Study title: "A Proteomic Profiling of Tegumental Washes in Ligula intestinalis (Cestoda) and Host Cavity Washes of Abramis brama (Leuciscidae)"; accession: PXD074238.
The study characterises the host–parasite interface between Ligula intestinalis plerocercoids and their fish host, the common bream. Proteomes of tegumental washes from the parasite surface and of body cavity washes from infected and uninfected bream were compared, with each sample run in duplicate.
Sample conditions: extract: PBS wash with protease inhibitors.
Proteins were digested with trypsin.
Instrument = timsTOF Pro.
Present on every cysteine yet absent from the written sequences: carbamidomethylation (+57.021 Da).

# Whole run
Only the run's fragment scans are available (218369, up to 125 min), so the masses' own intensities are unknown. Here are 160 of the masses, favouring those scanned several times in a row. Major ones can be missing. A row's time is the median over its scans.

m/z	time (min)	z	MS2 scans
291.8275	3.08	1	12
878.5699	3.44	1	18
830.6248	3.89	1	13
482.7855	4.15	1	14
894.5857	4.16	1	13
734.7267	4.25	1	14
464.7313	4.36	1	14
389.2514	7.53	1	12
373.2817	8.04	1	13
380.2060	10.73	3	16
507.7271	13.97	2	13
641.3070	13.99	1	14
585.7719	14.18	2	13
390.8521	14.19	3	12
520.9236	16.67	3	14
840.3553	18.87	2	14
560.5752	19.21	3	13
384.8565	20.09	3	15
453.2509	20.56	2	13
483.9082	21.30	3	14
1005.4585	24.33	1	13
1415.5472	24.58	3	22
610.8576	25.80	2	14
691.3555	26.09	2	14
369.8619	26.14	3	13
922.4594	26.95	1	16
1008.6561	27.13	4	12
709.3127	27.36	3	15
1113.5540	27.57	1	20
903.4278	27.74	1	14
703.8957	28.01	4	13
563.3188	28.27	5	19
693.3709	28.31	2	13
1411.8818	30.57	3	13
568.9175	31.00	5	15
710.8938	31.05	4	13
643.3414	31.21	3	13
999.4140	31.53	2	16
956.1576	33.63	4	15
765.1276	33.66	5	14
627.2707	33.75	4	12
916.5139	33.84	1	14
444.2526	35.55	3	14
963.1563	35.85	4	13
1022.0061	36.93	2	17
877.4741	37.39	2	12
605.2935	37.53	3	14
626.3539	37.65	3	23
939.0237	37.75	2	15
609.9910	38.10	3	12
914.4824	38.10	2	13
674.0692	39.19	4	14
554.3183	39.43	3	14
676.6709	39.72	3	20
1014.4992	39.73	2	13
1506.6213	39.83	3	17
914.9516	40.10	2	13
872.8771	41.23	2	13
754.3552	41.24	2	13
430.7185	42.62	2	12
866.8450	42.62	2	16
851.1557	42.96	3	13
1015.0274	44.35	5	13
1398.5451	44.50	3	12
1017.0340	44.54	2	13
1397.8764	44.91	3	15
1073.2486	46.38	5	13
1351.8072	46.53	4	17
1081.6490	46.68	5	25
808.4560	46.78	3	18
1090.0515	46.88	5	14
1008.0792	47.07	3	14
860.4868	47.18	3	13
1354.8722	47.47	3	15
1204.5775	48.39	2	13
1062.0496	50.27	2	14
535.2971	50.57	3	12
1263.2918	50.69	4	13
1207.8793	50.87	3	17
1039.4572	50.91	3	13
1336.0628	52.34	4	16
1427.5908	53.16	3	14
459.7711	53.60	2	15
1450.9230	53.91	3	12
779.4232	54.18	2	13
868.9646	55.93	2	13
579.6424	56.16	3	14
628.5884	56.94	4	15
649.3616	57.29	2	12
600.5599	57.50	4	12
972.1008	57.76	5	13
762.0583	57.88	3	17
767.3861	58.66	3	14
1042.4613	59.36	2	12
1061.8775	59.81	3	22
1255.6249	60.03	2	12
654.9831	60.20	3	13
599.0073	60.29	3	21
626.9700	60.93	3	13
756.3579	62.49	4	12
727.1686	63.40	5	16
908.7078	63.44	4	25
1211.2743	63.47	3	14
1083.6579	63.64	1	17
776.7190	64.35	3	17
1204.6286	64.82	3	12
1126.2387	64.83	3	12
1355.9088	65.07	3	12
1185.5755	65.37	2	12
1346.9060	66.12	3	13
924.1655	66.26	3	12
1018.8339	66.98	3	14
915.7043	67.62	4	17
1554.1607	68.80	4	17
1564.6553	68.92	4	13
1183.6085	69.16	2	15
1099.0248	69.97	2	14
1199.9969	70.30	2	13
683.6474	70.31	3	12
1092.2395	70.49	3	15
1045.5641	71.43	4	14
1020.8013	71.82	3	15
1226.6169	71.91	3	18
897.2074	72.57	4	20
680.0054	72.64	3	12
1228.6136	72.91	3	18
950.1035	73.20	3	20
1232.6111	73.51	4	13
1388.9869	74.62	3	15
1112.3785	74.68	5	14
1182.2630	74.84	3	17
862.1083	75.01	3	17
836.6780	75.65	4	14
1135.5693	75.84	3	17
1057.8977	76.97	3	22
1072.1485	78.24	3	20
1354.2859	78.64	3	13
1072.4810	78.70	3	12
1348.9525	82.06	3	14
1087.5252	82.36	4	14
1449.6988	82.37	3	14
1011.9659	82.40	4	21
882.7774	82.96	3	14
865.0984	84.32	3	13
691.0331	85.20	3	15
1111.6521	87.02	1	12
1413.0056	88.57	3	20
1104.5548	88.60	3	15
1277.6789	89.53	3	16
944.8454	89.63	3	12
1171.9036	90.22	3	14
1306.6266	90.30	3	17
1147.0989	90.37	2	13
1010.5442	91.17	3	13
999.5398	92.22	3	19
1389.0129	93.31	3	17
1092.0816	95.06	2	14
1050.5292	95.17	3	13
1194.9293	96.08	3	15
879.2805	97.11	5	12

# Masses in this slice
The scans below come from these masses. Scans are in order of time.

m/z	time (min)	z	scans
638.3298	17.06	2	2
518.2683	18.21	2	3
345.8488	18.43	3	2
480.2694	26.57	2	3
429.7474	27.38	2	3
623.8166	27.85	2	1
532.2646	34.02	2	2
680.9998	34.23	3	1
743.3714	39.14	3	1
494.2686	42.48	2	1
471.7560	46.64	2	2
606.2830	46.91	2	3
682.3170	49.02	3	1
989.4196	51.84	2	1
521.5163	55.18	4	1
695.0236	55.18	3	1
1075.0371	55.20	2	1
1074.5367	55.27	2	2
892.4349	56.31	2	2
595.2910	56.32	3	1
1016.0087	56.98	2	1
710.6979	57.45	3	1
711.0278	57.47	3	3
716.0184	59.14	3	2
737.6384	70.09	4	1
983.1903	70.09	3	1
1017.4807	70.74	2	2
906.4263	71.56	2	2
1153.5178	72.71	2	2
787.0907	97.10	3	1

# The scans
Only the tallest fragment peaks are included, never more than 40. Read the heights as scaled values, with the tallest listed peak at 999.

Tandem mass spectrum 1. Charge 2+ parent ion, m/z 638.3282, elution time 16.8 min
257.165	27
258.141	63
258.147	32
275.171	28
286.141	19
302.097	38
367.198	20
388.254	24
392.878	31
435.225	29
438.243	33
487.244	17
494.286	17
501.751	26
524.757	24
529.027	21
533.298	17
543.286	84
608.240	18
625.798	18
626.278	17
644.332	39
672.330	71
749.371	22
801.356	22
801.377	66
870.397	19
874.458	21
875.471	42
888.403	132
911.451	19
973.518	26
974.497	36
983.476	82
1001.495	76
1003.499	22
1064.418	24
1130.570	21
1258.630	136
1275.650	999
Candidates: {"DTNLVESEIQK": "40%"}
What each peak is: 257.165: y2-H2O; 258.147: y2-NH3; 275.171: y2; 367.198: y6^2; 388.254: y3; 543.286: b5; 644.332: a6; 672.330: b6; 870.397: b8-H2O; 888.403: b8; 983.476: b9-H2O; 1001.495: b9; 1275.650: precursor

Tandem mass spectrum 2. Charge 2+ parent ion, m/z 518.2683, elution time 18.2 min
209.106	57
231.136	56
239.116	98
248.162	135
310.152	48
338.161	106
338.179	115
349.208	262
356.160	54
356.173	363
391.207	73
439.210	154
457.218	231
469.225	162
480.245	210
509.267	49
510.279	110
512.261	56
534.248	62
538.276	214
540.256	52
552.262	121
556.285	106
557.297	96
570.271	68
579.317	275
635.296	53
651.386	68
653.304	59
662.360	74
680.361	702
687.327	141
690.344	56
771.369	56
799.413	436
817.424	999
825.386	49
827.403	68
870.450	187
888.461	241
Candidates: {"FAHTVMTTK": "99%"}
What each peak is: 231.136: y2-NH3; 239.116: int. HT; 248.162: y2; 310.152: int. AHT; 338.161: b3-H2O; 349.208: y3; 356.173: b3; 439.210: b4-H2O; 457.218: b4; 469.225: int. HTVM; 480.245: y4; 509.267: precursor-H2O^2; 538.276: b5-H2O; 556.285: b5; 579.317: y5; 662.360: y6-H2O; 680.361: y6; 687.327: b6; 799.413: y7-H2O; 817.424: y7; 870.450: y8-H2O; 888.461: y8

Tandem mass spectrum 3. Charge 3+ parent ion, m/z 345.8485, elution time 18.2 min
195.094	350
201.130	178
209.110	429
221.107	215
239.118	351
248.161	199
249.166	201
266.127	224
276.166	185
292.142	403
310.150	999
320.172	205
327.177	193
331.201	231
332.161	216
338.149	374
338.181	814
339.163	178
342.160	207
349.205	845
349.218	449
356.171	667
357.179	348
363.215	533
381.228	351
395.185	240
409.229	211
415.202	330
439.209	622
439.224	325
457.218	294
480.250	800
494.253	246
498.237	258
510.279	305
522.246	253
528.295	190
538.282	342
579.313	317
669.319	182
The same neutral mass as scan 2, in a different charge state and at about the same time. The peaks in common include scan 2's b3, b4, y2, y3, y4 and y5.
Candidates: {"FAHTVMTTK": "98%"}
What each peak is: 248.161: y2; 292.142: int. AHT-H2O; 310.150: int. AHT; 320.172: int. HTV-H2O; 331.201: y3-H2O; 332.161: int. TVM; 338.181: int. HTV; 349.205: y3; 356.171: b3; 439.209: b4-H2O; 457.218: b4; 480.250: y4; 538.282: b5-H2O; 579.313: y5; 669.319: b6-H2O

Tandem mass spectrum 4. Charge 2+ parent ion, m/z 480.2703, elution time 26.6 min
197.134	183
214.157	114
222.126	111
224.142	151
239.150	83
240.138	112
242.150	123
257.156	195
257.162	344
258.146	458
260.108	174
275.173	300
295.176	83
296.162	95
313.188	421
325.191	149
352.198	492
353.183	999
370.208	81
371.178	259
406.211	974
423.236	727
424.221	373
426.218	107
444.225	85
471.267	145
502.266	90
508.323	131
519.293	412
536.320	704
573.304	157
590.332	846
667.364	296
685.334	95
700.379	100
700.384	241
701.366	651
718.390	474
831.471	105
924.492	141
Candidates: {"QLQAIMQK": "99%"}
What each peak is: 214.157: a2; 224.142: b2-H2O; 242.150: b2; 257.162: y2-H2O; 258.146: y2-NH3; 260.108: int. MQ; 275.173: y2; 313.188: int. LQA; 352.198: b3-H2O; 353.183: b3-NH3; 370.208: b3; 406.211: y3; 423.236: b4-H2O; 424.221: b4-NH3; 444.225: int. QAIM; 471.267: precursor-H2O^2; 502.266: y4-NH3; 519.293: y4; 536.320: b5-H2O; 573.304: y5-NH3; 590.332: y5; 667.364: b6-H2O; 701.366: y6-NH3; 718.390: y6; 831.471: y7

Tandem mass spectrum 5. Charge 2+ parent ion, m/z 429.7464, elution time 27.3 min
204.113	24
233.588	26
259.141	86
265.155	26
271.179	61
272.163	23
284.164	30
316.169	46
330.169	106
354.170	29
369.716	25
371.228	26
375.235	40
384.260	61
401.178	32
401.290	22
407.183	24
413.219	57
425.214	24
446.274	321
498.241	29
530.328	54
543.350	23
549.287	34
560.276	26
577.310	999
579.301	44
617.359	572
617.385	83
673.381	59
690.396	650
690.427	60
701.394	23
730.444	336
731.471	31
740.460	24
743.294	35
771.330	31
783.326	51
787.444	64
Candidates: {"APIMAVTR": "95%"}
What each peak is: 259.141: y2-NH3; 316.169: int. IMA; 375.235: y3; 413.219: b4; 446.274: y4; 560.276: y5-NH3; 577.310: y5; 673.381: y6-NH3; 690.396: y6; 787.444: y7

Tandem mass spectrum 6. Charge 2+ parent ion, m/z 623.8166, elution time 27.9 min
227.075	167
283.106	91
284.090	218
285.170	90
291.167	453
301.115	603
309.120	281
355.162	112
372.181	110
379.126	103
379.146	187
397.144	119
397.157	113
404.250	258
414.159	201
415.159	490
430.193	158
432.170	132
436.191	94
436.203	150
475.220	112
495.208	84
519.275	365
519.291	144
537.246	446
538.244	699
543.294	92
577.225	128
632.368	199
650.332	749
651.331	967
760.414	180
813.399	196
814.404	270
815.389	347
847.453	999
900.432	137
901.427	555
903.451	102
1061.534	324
Candidates: unassigned

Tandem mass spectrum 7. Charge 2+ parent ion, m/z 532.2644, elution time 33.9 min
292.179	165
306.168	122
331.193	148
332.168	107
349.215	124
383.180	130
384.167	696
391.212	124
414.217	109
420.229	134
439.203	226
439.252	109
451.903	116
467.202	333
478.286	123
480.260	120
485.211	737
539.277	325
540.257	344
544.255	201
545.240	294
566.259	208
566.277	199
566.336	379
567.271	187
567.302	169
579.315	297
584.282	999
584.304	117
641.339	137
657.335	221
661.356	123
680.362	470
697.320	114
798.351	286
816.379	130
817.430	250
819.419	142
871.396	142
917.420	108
Against scan 3, the neutral mass is about 27.99 Da heavier. Shared peaks include that scan's y3 and y5. Shifted by that mass: scan 3's b3 to 384.167, b4 to 485.211.
Candidates: {"(+27.99)-FAHTVMTTK": "90%"}
What each peak is: 331.193: y3-H2O; 332.168: y6-NH3^2; 349.215: y3; 384.167: b3; 467.202: b4-H2O; 485.211: b4; 566.277: b5-H2O; 579.315: y5; 584.282: b5; 680.362: y6; 697.320: b6-H2O; 798.351: b7-H2O; 816.379: b7; 817.430: y7; 917.420: b8

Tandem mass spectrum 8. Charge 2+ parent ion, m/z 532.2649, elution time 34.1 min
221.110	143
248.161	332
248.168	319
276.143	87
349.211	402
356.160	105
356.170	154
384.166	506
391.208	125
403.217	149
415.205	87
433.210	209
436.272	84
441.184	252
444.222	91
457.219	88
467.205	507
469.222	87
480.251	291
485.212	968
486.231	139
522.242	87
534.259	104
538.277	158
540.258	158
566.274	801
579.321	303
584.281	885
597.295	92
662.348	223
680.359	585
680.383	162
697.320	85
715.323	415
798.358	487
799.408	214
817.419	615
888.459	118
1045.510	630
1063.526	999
The same precursor as scan 7 and at about the same time. Recurring here: scan 7's b3, b4, b5, y3, y5, y6 and y7.
Candidates: {"(+27.99)-FAHTVMTTK": "90%"}
What each peak is: 248.161: y2; 349.211: y3; 356.170: a3; 384.166: b3; 433.210: int. TVMT; 457.219: a4; 467.205: b4-H2O; 469.222: int. HTVM; 480.251: y4; 485.212: b4; 566.274: b5-H2O; 579.321: y5; 584.281: b5; 662.348: y6-H2O; 680.359: y6; 697.320: b6-H2O; 715.323: b6; 798.358: b7-H2O; 799.408: y7-H2O; 817.419: y7; 888.459: y8; 1063.526: precursor

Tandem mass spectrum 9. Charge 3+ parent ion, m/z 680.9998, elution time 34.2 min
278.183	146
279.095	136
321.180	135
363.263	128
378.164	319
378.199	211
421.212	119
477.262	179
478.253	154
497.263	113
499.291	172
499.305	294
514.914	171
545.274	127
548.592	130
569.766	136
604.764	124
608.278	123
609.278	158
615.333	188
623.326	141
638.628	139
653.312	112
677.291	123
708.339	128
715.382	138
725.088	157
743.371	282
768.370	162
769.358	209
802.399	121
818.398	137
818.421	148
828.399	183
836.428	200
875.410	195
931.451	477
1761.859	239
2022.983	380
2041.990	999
Candidates: {"KYDVMVVYYHEHVGSSK": "90%"}
What each peak is: 321.180: y3; 378.199: y4; 477.262: y5; 653.312: y11^2; 743.371: y7; 768.370: y13^2; 818.421: b7-NH3; 875.410: y15^2

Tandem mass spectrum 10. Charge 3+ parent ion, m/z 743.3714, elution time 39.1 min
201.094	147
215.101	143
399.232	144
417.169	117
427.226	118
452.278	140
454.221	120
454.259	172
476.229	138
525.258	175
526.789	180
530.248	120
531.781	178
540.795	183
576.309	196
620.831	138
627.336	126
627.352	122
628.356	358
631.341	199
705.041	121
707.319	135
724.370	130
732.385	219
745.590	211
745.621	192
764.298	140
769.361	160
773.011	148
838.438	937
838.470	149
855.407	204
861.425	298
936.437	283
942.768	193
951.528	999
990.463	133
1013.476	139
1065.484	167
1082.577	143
Candidates: {"IREDLPNLEASEETEQINK": "99%"}
What each peak is: 399.232: b3; 530.248: y9-H2O^2; 531.781: b9-H2O^2; 540.795: b9^2; 576.309: b10^2; 627.352: b5; 631.341: y5; 732.385: y6; 838.438: b7; 855.407: b15-NH3^2; 861.425: y7; 951.528: b8; 990.463: y8

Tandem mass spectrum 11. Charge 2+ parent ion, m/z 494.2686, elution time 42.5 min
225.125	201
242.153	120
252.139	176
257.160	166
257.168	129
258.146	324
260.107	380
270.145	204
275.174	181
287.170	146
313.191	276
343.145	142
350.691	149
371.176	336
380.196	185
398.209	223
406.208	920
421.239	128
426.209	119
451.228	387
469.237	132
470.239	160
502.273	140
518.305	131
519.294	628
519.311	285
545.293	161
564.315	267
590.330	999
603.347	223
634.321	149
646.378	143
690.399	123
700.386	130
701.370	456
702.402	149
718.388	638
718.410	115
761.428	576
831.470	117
Compared with scan 4, this peptide measures about 28.00 Da heavier. The peaks in common include scan 4's y2, y3, y4, y5, y6 and y7. Shifted by that mass: scan 4's b2 to 270.145, b3 to 398.209.
Candidates: {"(+27.99)-QLQAIMQK": "85%"}
What each peak is: 242.153: a2; 252.139: b2-H2O; 257.160: y2-H2O; 258.146: y2-NH3; 260.107: int. MQ; 270.145: b2; 275.174: y2; 380.196: b3-H2O; 398.209: b3; 406.208: y3; 451.228: b4-H2O; 469.237: b4; 502.273: y4-NH3; 519.294: y4; 564.315: b5-H2O; 590.330: y5; 701.370: y6-NH3; 718.388: y6; 831.470: y7

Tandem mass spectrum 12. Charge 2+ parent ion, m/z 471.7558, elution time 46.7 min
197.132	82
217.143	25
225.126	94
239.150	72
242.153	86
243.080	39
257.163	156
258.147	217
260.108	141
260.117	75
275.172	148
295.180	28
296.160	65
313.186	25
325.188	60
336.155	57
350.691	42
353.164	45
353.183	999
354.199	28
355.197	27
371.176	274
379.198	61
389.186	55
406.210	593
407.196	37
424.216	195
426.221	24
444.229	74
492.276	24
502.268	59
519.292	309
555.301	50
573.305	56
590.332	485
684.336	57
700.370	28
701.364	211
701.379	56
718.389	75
Relative to scan 4, the neutral mass is about 17.03 Da lighter. Recurring here: scan 4's y2, y3, y4, y5 and y6. Shifted by that mass: scan 4's b2 to 225.126, b3 to 353.183.
Candidates: {"(-17.03)-QLQAIMQK": "99%"}
What each peak is: 225.126: b2; 257.163: y2-H2O; 258.147: y2-NH3; 275.172: y2; 313.186: int. LQA; 325.188: a3; 336.155: b3-NH3; 353.183: b3; 389.186: y3-NH3; 406.210: y3; 407.196: b4-NH3; 424.216: b4; 444.229: int. QAIM; 502.268: y4-NH3; 519.292: y4; 573.305: y5-NH3; 590.332: y5; 701.364: y6-NH3; 718.389: y6

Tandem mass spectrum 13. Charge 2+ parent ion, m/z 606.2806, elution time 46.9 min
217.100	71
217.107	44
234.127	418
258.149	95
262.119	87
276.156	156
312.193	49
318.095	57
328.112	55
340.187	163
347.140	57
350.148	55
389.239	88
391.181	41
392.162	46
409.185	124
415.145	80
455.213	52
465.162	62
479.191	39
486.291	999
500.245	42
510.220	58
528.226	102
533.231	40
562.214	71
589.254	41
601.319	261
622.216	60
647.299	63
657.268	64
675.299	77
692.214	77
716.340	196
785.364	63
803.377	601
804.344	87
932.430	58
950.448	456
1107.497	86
Candidates: {"NFFSDDPLEK": "99%"}
What each peak is: 234.127: a2; 258.149: y2-H2O; 262.119: b2; 276.156: y2; 318.095: int. SDD; 328.112: int. DDP; 340.187: int. PLE; 389.239: y3; 391.181: b3-H2O; 392.162: b3-NH3; 409.185: b3; 415.145: int. SDDP; 455.213: int. DPLE; 465.162: int. FSDD; 479.191: b4-NH3; 486.291: y4; 601.319: y5; 716.340: y6; 785.364: y7-H2O; 803.377: y7; 932.430: y8-H2O; 950.448: y8

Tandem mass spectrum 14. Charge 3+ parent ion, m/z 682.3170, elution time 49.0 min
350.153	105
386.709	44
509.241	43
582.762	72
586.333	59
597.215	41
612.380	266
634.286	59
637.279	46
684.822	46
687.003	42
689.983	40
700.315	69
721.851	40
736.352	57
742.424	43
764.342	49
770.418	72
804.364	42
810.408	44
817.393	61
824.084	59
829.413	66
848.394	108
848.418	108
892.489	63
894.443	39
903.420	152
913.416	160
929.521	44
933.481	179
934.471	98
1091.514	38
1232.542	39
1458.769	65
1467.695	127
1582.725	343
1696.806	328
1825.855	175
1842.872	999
Candidates: {"AMFLDVTHDNECPIQVR": "99%"}
What each peak is: 350.153: b3; 386.709: y6^2; 612.380: y5; 634.286: y10^2; 637.279: b11^2; 684.822: y11^2; 848.418: y14^2; 913.416: y15-NH3^2; 1467.695: y12; 1582.725: y13; 1825.855: y15-NH3; 1842.872: y15

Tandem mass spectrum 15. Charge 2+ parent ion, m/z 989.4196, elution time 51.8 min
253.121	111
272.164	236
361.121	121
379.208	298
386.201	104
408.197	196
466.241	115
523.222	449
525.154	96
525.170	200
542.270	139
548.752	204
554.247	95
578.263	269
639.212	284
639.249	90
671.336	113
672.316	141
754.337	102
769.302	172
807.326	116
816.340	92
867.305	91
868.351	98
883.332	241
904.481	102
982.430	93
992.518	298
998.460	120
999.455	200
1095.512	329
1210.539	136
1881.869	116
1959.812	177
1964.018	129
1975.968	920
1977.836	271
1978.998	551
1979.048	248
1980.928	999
Candidates: {"MLYDMDNPPSE(+14.02)EYFGR": "20%", "MLYDMDNPPSEE(+14.02)YFGR": "20%"}
These differ only in where the modification sits.
What each peak is for the first candidate: 361.121: int. MDN; 379.208: y3; 408.197: b3; 523.222: b4; 525.170: int. YDMD; 542.270: y4; 554.247: int. PPSE(+14.02)E; 769.302: b6; 883.332: b7; 998.460: y8; 1095.512: y9; 1977.836: precursor

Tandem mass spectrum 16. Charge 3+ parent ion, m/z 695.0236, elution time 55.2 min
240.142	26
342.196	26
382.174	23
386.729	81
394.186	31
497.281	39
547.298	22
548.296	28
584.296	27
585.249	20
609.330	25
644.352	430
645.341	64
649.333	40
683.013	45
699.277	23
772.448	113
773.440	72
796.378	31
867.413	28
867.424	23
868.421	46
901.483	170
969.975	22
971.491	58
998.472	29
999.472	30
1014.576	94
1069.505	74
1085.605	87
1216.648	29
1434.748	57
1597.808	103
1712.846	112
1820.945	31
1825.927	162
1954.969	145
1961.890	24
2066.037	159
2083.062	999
Candidates: {"KELDYFAMALEKPQRPF": "99%"}
What each peak is: 382.174: int. YFA; 386.729: y6^2; 547.298: y4; 644.352: y5; 772.448: y6; 796.378: b6; 867.424: b7; 901.483: y7; 998.472: b8; 999.472: b8 isotope; 1014.576: y8; 1069.505: b9; 1085.605: y9; 1216.648: y10; 1434.748: y12; 1597.808: y13; 1712.846: y14; 1820.945: b15; 1825.927: y15; 1954.969: y16; 2083.062: precursor

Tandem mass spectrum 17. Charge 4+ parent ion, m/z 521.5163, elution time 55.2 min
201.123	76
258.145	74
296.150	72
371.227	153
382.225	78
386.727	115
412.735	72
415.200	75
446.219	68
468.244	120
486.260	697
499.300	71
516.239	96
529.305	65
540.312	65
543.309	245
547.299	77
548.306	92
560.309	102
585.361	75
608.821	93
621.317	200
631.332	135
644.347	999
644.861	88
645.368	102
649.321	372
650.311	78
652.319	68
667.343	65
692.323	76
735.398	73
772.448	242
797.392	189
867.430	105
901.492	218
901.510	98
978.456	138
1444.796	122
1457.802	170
The same neutral mass as scan 16, in a different charge state and at about the same time. The peaks in common include scan 16's b7, y4, y5, y6, y6^2 and y7.
Candidates: {"KELDYFAMALEKPQRPF": "99%"}
What each peak is: 258.145: b2; 371.227: b3; 386.727: y6^2; 468.244: b4-H2O; 486.260: b4; 543.309: y9^2; 547.299: y4; 608.821: y10^2; 644.347: y5; 649.321: b5; 652.319: y16^3; 772.448: y6; 867.430: b7; 901.492: y7

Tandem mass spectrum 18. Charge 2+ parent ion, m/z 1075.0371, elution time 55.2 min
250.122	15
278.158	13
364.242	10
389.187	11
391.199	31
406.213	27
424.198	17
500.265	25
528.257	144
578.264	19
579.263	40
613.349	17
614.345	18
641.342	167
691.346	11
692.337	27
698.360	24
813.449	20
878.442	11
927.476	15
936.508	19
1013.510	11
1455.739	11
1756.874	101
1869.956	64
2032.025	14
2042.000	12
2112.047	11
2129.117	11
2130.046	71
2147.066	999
Candidates: {"NYLH(+15.99)IGIDAAELEIGDQMK selected as M+3": "80%"}
What each peak is: 250.122: a2; 278.158: y2; 389.187: y3-NH3; 391.199: b3; 406.213: y3; 578.264: y5; 579.263: y5 isotope; 691.346: y6; 878.442: y16^2; 1013.510: b9; 1455.739: b13; 2032.025: y18

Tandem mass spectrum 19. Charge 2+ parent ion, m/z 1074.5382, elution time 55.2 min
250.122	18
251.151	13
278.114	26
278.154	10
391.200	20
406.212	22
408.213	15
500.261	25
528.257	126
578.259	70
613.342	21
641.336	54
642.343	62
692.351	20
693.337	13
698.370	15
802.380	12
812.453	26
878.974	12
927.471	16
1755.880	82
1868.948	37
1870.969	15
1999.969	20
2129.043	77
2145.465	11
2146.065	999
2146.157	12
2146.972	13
Candidates: {"NYLHIGIDAAELEIGDQM(+15.99)K selected as M+2": "80%", "NYLH(+15.99)IGIDAAELEIGDQMK selected as M+2": "5%"}
These differ only in where the modification sits.
What each peak is for the first candidate: 250.122: a2; 278.114: b2; 391.200: b3; 500.261: a4; 528.257: b4; 641.336: b5; 642.343: b5 isotope; 698.370: b6; 1755.880: y16; 1868.948: y17; 1999.969: b18; 2146.065: precursor

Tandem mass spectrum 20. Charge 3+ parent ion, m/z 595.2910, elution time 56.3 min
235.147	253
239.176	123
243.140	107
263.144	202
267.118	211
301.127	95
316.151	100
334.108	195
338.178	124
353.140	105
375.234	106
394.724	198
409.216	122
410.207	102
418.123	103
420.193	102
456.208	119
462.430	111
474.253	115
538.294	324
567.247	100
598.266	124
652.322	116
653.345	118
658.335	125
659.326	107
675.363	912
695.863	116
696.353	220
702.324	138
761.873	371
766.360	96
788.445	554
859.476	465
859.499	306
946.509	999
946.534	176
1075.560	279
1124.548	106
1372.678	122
Candidates: {"VYMSDLESALHYSLR": "99%"}
What each peak is: 235.147: a2; 301.127: int. HY; 316.151: int. SDL; 334.108: int. MSD; 338.178: y5^2; 375.234: y3; 394.724: y6^2; 409.216: int. SALH; 538.294: y4; 658.335: y5-NH3; 675.363: y5; 695.863: y12^2; 788.445: y6; 859.476: y7; 946.509: y8; 1075.560: y9; 1372.678: y12-H2O

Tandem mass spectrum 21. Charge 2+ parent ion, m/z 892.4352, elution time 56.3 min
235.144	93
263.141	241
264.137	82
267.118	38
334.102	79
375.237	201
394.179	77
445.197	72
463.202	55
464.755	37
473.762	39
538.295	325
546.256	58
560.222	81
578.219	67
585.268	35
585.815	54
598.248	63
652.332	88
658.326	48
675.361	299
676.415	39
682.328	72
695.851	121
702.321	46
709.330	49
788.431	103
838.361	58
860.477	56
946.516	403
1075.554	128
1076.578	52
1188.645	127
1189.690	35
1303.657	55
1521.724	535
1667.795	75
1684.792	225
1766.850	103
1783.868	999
The same neutral mass as scan 20, in a different charge state and at about the same time. The peaks in common include that scan's y3, y4, y5, y6, y8, y9 and y12^2.
Candidates: {"VYMSDLESALHYSLR": "99%"}
What each peak is: 235.144: a2; 263.141: b2; 375.237: y3; 394.179: b3; 463.202: b4-H2O; 464.755: y8-H2O^2; 473.762: y8^2; 538.295: y4; 578.219: b5-H2O; 585.815: y10-H2O^2; 652.332: y11^2; 658.326: y5-NH3; 675.361: y5; 695.851: y12^2; 709.330: b6; 788.431: y6; 838.361: b7; 946.516: y8; 1075.554: y9; 1188.645: y10; 1303.657: y11; 1521.724: y13; 1667.795: y14-NH3; 1684.792: y14; 1783.868: precursor

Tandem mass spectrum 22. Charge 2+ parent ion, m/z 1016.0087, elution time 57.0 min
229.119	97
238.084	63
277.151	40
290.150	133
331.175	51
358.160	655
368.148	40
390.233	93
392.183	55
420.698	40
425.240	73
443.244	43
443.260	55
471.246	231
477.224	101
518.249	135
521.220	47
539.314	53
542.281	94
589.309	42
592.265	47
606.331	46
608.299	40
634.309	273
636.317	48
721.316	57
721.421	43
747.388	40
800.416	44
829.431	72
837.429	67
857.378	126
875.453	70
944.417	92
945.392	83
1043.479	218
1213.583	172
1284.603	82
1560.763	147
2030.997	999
Candidates: {"LDEIYIAGLVSHSDLDDR": "99%"}
What each peak is: 229.119: b2; 290.150: y2; 358.160: b3; 471.246: b4; 634.309: b5; 747.388: b6; 800.416: b7-H2O; 837.429: y15^2; 857.378: y7; 875.453: b8; 944.417: y8; 1043.479: y9; 1213.583: y11; 1560.763: y14; 2030.997: precursor

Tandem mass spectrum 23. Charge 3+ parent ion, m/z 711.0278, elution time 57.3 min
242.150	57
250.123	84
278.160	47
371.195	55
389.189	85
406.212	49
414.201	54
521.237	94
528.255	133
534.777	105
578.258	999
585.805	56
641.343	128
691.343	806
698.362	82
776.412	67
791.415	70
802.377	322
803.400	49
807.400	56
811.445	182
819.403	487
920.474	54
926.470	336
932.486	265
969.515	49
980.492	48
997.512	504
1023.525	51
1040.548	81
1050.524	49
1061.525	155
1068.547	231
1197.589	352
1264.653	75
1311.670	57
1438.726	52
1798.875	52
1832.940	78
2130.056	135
Candidates: {"NYLHIGIDAAELEIGDQMK selected as M+1": "99%"}
What each peak is: 371.195: int. IDAA; 389.189: y3-NH3; 406.212: y3; 414.201: int. IGDQ; 521.237: y4; 528.255: b4; 534.777: b10^2; 578.258: y5; 641.343: b5; 691.343: y6; 698.362: b6; 802.377: y7-H2O; 811.445: b7; 926.470: b8; 969.515: a9; 997.512: b9; 1040.548: a10; 1068.547: b10; 1197.589: b11; 2130.056: precursor

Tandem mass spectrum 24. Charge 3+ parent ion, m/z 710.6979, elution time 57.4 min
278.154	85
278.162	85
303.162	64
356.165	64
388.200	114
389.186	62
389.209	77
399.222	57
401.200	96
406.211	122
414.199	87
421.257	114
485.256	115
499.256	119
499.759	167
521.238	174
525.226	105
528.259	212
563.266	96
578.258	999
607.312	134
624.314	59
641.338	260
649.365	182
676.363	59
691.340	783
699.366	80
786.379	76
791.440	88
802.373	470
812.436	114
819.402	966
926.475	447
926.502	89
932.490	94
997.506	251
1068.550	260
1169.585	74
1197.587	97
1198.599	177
Candidates: {"NYLHIGIDAAELEIGDQMK": "90%"}
What each peak is: 278.154: y2; 388.200: y3-H2O; 389.186: y3-NH3; 399.222: int. IGID; 406.211: y3; 414.199: int. IGDQ; 421.257: int. LHIG; 485.256: int. ELEI; 499.256: b9^2; 521.238: y4; 528.259: b4; 578.258: y5; 624.314: b5-NH3; 641.338: b5; 691.340: y6; 802.373: y7-H2O; 926.475: b8; 997.506: b9; 1068.550: b10; 1169.585: a11; 1197.587: b11

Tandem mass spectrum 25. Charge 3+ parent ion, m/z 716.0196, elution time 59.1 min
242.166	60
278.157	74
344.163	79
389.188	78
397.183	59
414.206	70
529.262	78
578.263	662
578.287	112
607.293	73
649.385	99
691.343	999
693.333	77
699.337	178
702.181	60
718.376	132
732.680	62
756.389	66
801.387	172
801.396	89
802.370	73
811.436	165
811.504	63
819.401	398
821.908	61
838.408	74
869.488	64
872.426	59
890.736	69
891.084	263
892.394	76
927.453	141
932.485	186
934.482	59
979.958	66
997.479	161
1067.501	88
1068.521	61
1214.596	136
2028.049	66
Candidates: no reliable match

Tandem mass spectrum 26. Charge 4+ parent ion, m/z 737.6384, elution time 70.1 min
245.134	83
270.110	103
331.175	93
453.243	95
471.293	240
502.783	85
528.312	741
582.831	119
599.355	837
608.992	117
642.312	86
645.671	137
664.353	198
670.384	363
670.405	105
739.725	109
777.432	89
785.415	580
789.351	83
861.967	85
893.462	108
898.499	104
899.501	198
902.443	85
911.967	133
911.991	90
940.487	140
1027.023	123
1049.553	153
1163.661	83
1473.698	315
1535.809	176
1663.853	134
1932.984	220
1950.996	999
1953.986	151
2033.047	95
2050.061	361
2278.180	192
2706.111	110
Candidates: {"GVAGAHGLICLLSDKIDTEVLDAAGPNLK": "80%", "GVAGAHGLLCLLSDKIDTEVLDAAGPNLK": "10%"}
Mass alone cannot separate the I and L versions.
What each peak is for the first candidate: 471.293: y4; 528.312: y5; 599.355: y6; 670.384: y7; 785.415: y8; 893.462: y17^2; 898.499: y9; 1049.553: b11; 1932.984: b19-H2O; 1950.996: b19; 2033.047: b20-NH3; 2050.061: b20; 2278.180: b22

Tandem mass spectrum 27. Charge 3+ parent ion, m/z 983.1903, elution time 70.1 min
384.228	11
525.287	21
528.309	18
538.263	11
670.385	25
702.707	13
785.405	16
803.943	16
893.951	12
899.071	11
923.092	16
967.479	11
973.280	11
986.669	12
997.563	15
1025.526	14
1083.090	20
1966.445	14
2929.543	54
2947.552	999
Candidates: {"GVAGAHGLICLLSDKIDTEVLDAAGPNLK": "50%", "GVAGAHGLLCLLSDKIDTEVLDAAGPNLK": "5%"}
Mass alone cannot separate the I and L versions.
What each peak is for the first candidate: 525.287: b11^2; 528.309: y5; 670.385: y7; 785.405: y8; 967.479: b19-NH3^2; 997.563: y10; 1025.526: b20^2; 2947.552: precursor

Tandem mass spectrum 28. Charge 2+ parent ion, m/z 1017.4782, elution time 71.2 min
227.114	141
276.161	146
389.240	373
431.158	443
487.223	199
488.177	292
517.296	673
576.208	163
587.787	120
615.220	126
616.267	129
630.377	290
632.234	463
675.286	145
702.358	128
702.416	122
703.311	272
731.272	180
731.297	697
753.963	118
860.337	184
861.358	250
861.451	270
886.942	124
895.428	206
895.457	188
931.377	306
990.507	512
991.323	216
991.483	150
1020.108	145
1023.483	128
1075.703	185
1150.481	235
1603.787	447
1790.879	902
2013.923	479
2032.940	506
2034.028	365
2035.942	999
Candidates: {"DEWGSGVEALECALQLEK": "99%"}
What each peak is: 276.161: y2; 389.240: y3; 431.158: b3; 488.177: b4; 517.296: y4; 630.377: y5; 632.234: b6; 731.297: b7; 860.337: b8; 861.451: y7; 886.942: y16-NH3^2; 895.457: y16^2; 931.377: b9; 990.507: y8; 1603.787: y15

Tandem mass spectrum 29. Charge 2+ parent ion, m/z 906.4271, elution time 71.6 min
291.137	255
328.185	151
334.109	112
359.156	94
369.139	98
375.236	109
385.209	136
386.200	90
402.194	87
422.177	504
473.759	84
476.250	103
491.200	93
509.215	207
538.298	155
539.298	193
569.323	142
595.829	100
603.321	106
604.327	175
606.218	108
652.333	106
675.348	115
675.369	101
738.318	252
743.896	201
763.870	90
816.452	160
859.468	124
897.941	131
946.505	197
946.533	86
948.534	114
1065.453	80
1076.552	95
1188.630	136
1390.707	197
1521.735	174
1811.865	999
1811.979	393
Compared with scan 21, the neutral mass is about 27.98 Da heavier. Recurring here: scan 21's y3, y4, y5, y8, y8^2, y10, y11^2 and y13.
Candidates: {"(+27.99)-VYMSDLESALHYSLR": "90%"}
What each peak is: 291.137: b2; 334.109: int. MSD; 375.236: y3; 422.177: b3; 473.759: y8^2; 491.200: b4-H2O; 509.215: b4; 538.298: y4; 606.218: b5-H2O; 652.333: y11^2; 675.348: y5; 859.468: y7; 946.505: y8; 1188.630: y10; 1390.707: y12; 1521.735: y13; 1811.865: precursor

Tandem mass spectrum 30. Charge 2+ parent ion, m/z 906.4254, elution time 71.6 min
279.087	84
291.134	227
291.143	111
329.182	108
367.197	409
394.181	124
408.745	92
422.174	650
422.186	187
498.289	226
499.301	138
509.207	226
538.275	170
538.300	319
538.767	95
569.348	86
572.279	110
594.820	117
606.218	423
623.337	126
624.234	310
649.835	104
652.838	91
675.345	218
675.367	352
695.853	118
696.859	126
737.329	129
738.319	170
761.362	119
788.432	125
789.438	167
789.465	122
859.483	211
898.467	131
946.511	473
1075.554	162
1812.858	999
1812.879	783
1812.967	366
The same precursor as scan 29 and at about the same time. Recurring here: scan 29's b2, b3, b4, y4, y7 and y8.
Candidates: {"(+27.99)-VYMSDLESALHYSLR": "90%"}
What each peak is: 291.134: b2; 394.181: a3; 422.174: b3; 509.207: b4; 538.275: y9^2; 538.300: y4; 594.820: y10^2; 606.218: b5-H2O; 624.234: b5; 675.367: y5; 695.853: y12^2; 737.329: b6; 761.362: y13^2; 788.432: y6; 859.483: y7; 946.511: y8; 1075.554: y9

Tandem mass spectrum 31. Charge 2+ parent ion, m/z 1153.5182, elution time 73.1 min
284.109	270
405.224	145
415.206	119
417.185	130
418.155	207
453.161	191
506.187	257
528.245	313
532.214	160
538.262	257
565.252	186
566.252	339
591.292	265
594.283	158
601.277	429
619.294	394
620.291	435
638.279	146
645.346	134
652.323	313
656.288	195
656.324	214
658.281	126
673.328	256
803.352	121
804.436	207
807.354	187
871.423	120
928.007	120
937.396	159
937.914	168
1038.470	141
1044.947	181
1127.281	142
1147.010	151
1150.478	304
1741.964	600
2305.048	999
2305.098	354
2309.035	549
Candidates: {"MTSLWMGDLDPYMDENFIK": "60%", "LREQEMGPDGRCFCHAWR selected as M+1": "15%"}
More than one sequence is compatible with the scan.
What each peak is for the first candidate: 415.206: b4-H2O; 591.292: a5; 601.277: b5-H2O; 619.294: b5; 807.354: b7; 937.396: y15^2; 1150.478: b10

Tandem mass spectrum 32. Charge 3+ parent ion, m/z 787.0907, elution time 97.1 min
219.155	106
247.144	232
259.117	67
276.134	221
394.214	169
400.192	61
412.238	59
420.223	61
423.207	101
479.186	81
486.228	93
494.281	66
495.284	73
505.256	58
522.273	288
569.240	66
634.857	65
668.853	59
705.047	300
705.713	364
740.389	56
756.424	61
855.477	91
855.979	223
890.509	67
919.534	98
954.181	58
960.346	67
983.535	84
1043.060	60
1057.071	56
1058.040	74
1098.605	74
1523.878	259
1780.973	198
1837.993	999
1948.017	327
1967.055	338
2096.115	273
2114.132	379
Candidates: {"FVFQGAGEAALGIAHLLIMAMAK": "99%"}
What each peak is: 247.144: b2; 276.134: y5^2; 394.214: b3; 420.223: y4; 522.273: b4; 634.857: y12^2; 705.047: y21^3; 855.477: y17^2; 890.509: y8; 983.535: y20^2; 1057.071: y21^2; 1098.605: y10; 1523.878: y15; 1780.973: y18; 1837.993: y19; 1948.017: y20-H2O; 2096.115: y21-NH3

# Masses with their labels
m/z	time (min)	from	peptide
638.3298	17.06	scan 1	DTNLVESEIQK (only a guess)
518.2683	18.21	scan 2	FAHTVMTTK
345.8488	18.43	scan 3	FAHTVMTTK
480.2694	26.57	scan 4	QLQAIMQK
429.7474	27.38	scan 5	APIMAVTR
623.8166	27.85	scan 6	unassigned
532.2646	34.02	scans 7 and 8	(+27.99)-FAHTVMTTK
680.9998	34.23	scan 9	KYDVMVVYYHEHVGSSK
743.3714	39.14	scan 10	IREDLPNLEASEETEQINK
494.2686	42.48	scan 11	(+27.99)-QLQAIMQK
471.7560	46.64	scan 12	(-17.03)-QLQAIMQK
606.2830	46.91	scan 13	NFFSDDPLEK
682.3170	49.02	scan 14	AMFLDVTHDNECPIQVR
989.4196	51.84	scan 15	MLYDMDNPPSE(+14.02)EYFGR (only a guess)
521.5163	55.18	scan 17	KELDYFAMALEKPQRPF
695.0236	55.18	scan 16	KELDYFAMALEKPQRPF
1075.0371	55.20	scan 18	NYLH(+15.99)IGIDAAELEIGDQMK selected as M+3 (uncertain)
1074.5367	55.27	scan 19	NYLHIGIDAAELEIGDQM(+15.99)K selected as M+2 (site uncertain)
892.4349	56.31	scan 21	VYMSDLESALHYSLR
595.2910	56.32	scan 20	VYMSDLESALHYSLR
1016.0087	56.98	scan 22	LDEIYIAGLVSHSDLDDR
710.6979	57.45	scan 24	NYLHIGIDAAELEIGDQMK
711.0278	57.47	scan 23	NYLHIGIDAAELEIGDQMK selected as M+1
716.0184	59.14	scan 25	unassigned
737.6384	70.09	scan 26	GVAGAHGLICLLSDKIDTEVLDAAGPNLK (I or L uncertain)
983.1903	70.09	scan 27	GVAGAHGLICLLSDKIDTEVLDAAGPNLK (uncertain)
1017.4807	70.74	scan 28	DEWGSGVEALECALQLEK
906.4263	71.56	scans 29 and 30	(+27.99)-VYMSDLESALHYSLR
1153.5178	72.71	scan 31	MTSLWMGDLDPYMDENFIK (uncertain)
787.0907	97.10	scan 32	FVFQGAGEAALGIAHLLIMAMAK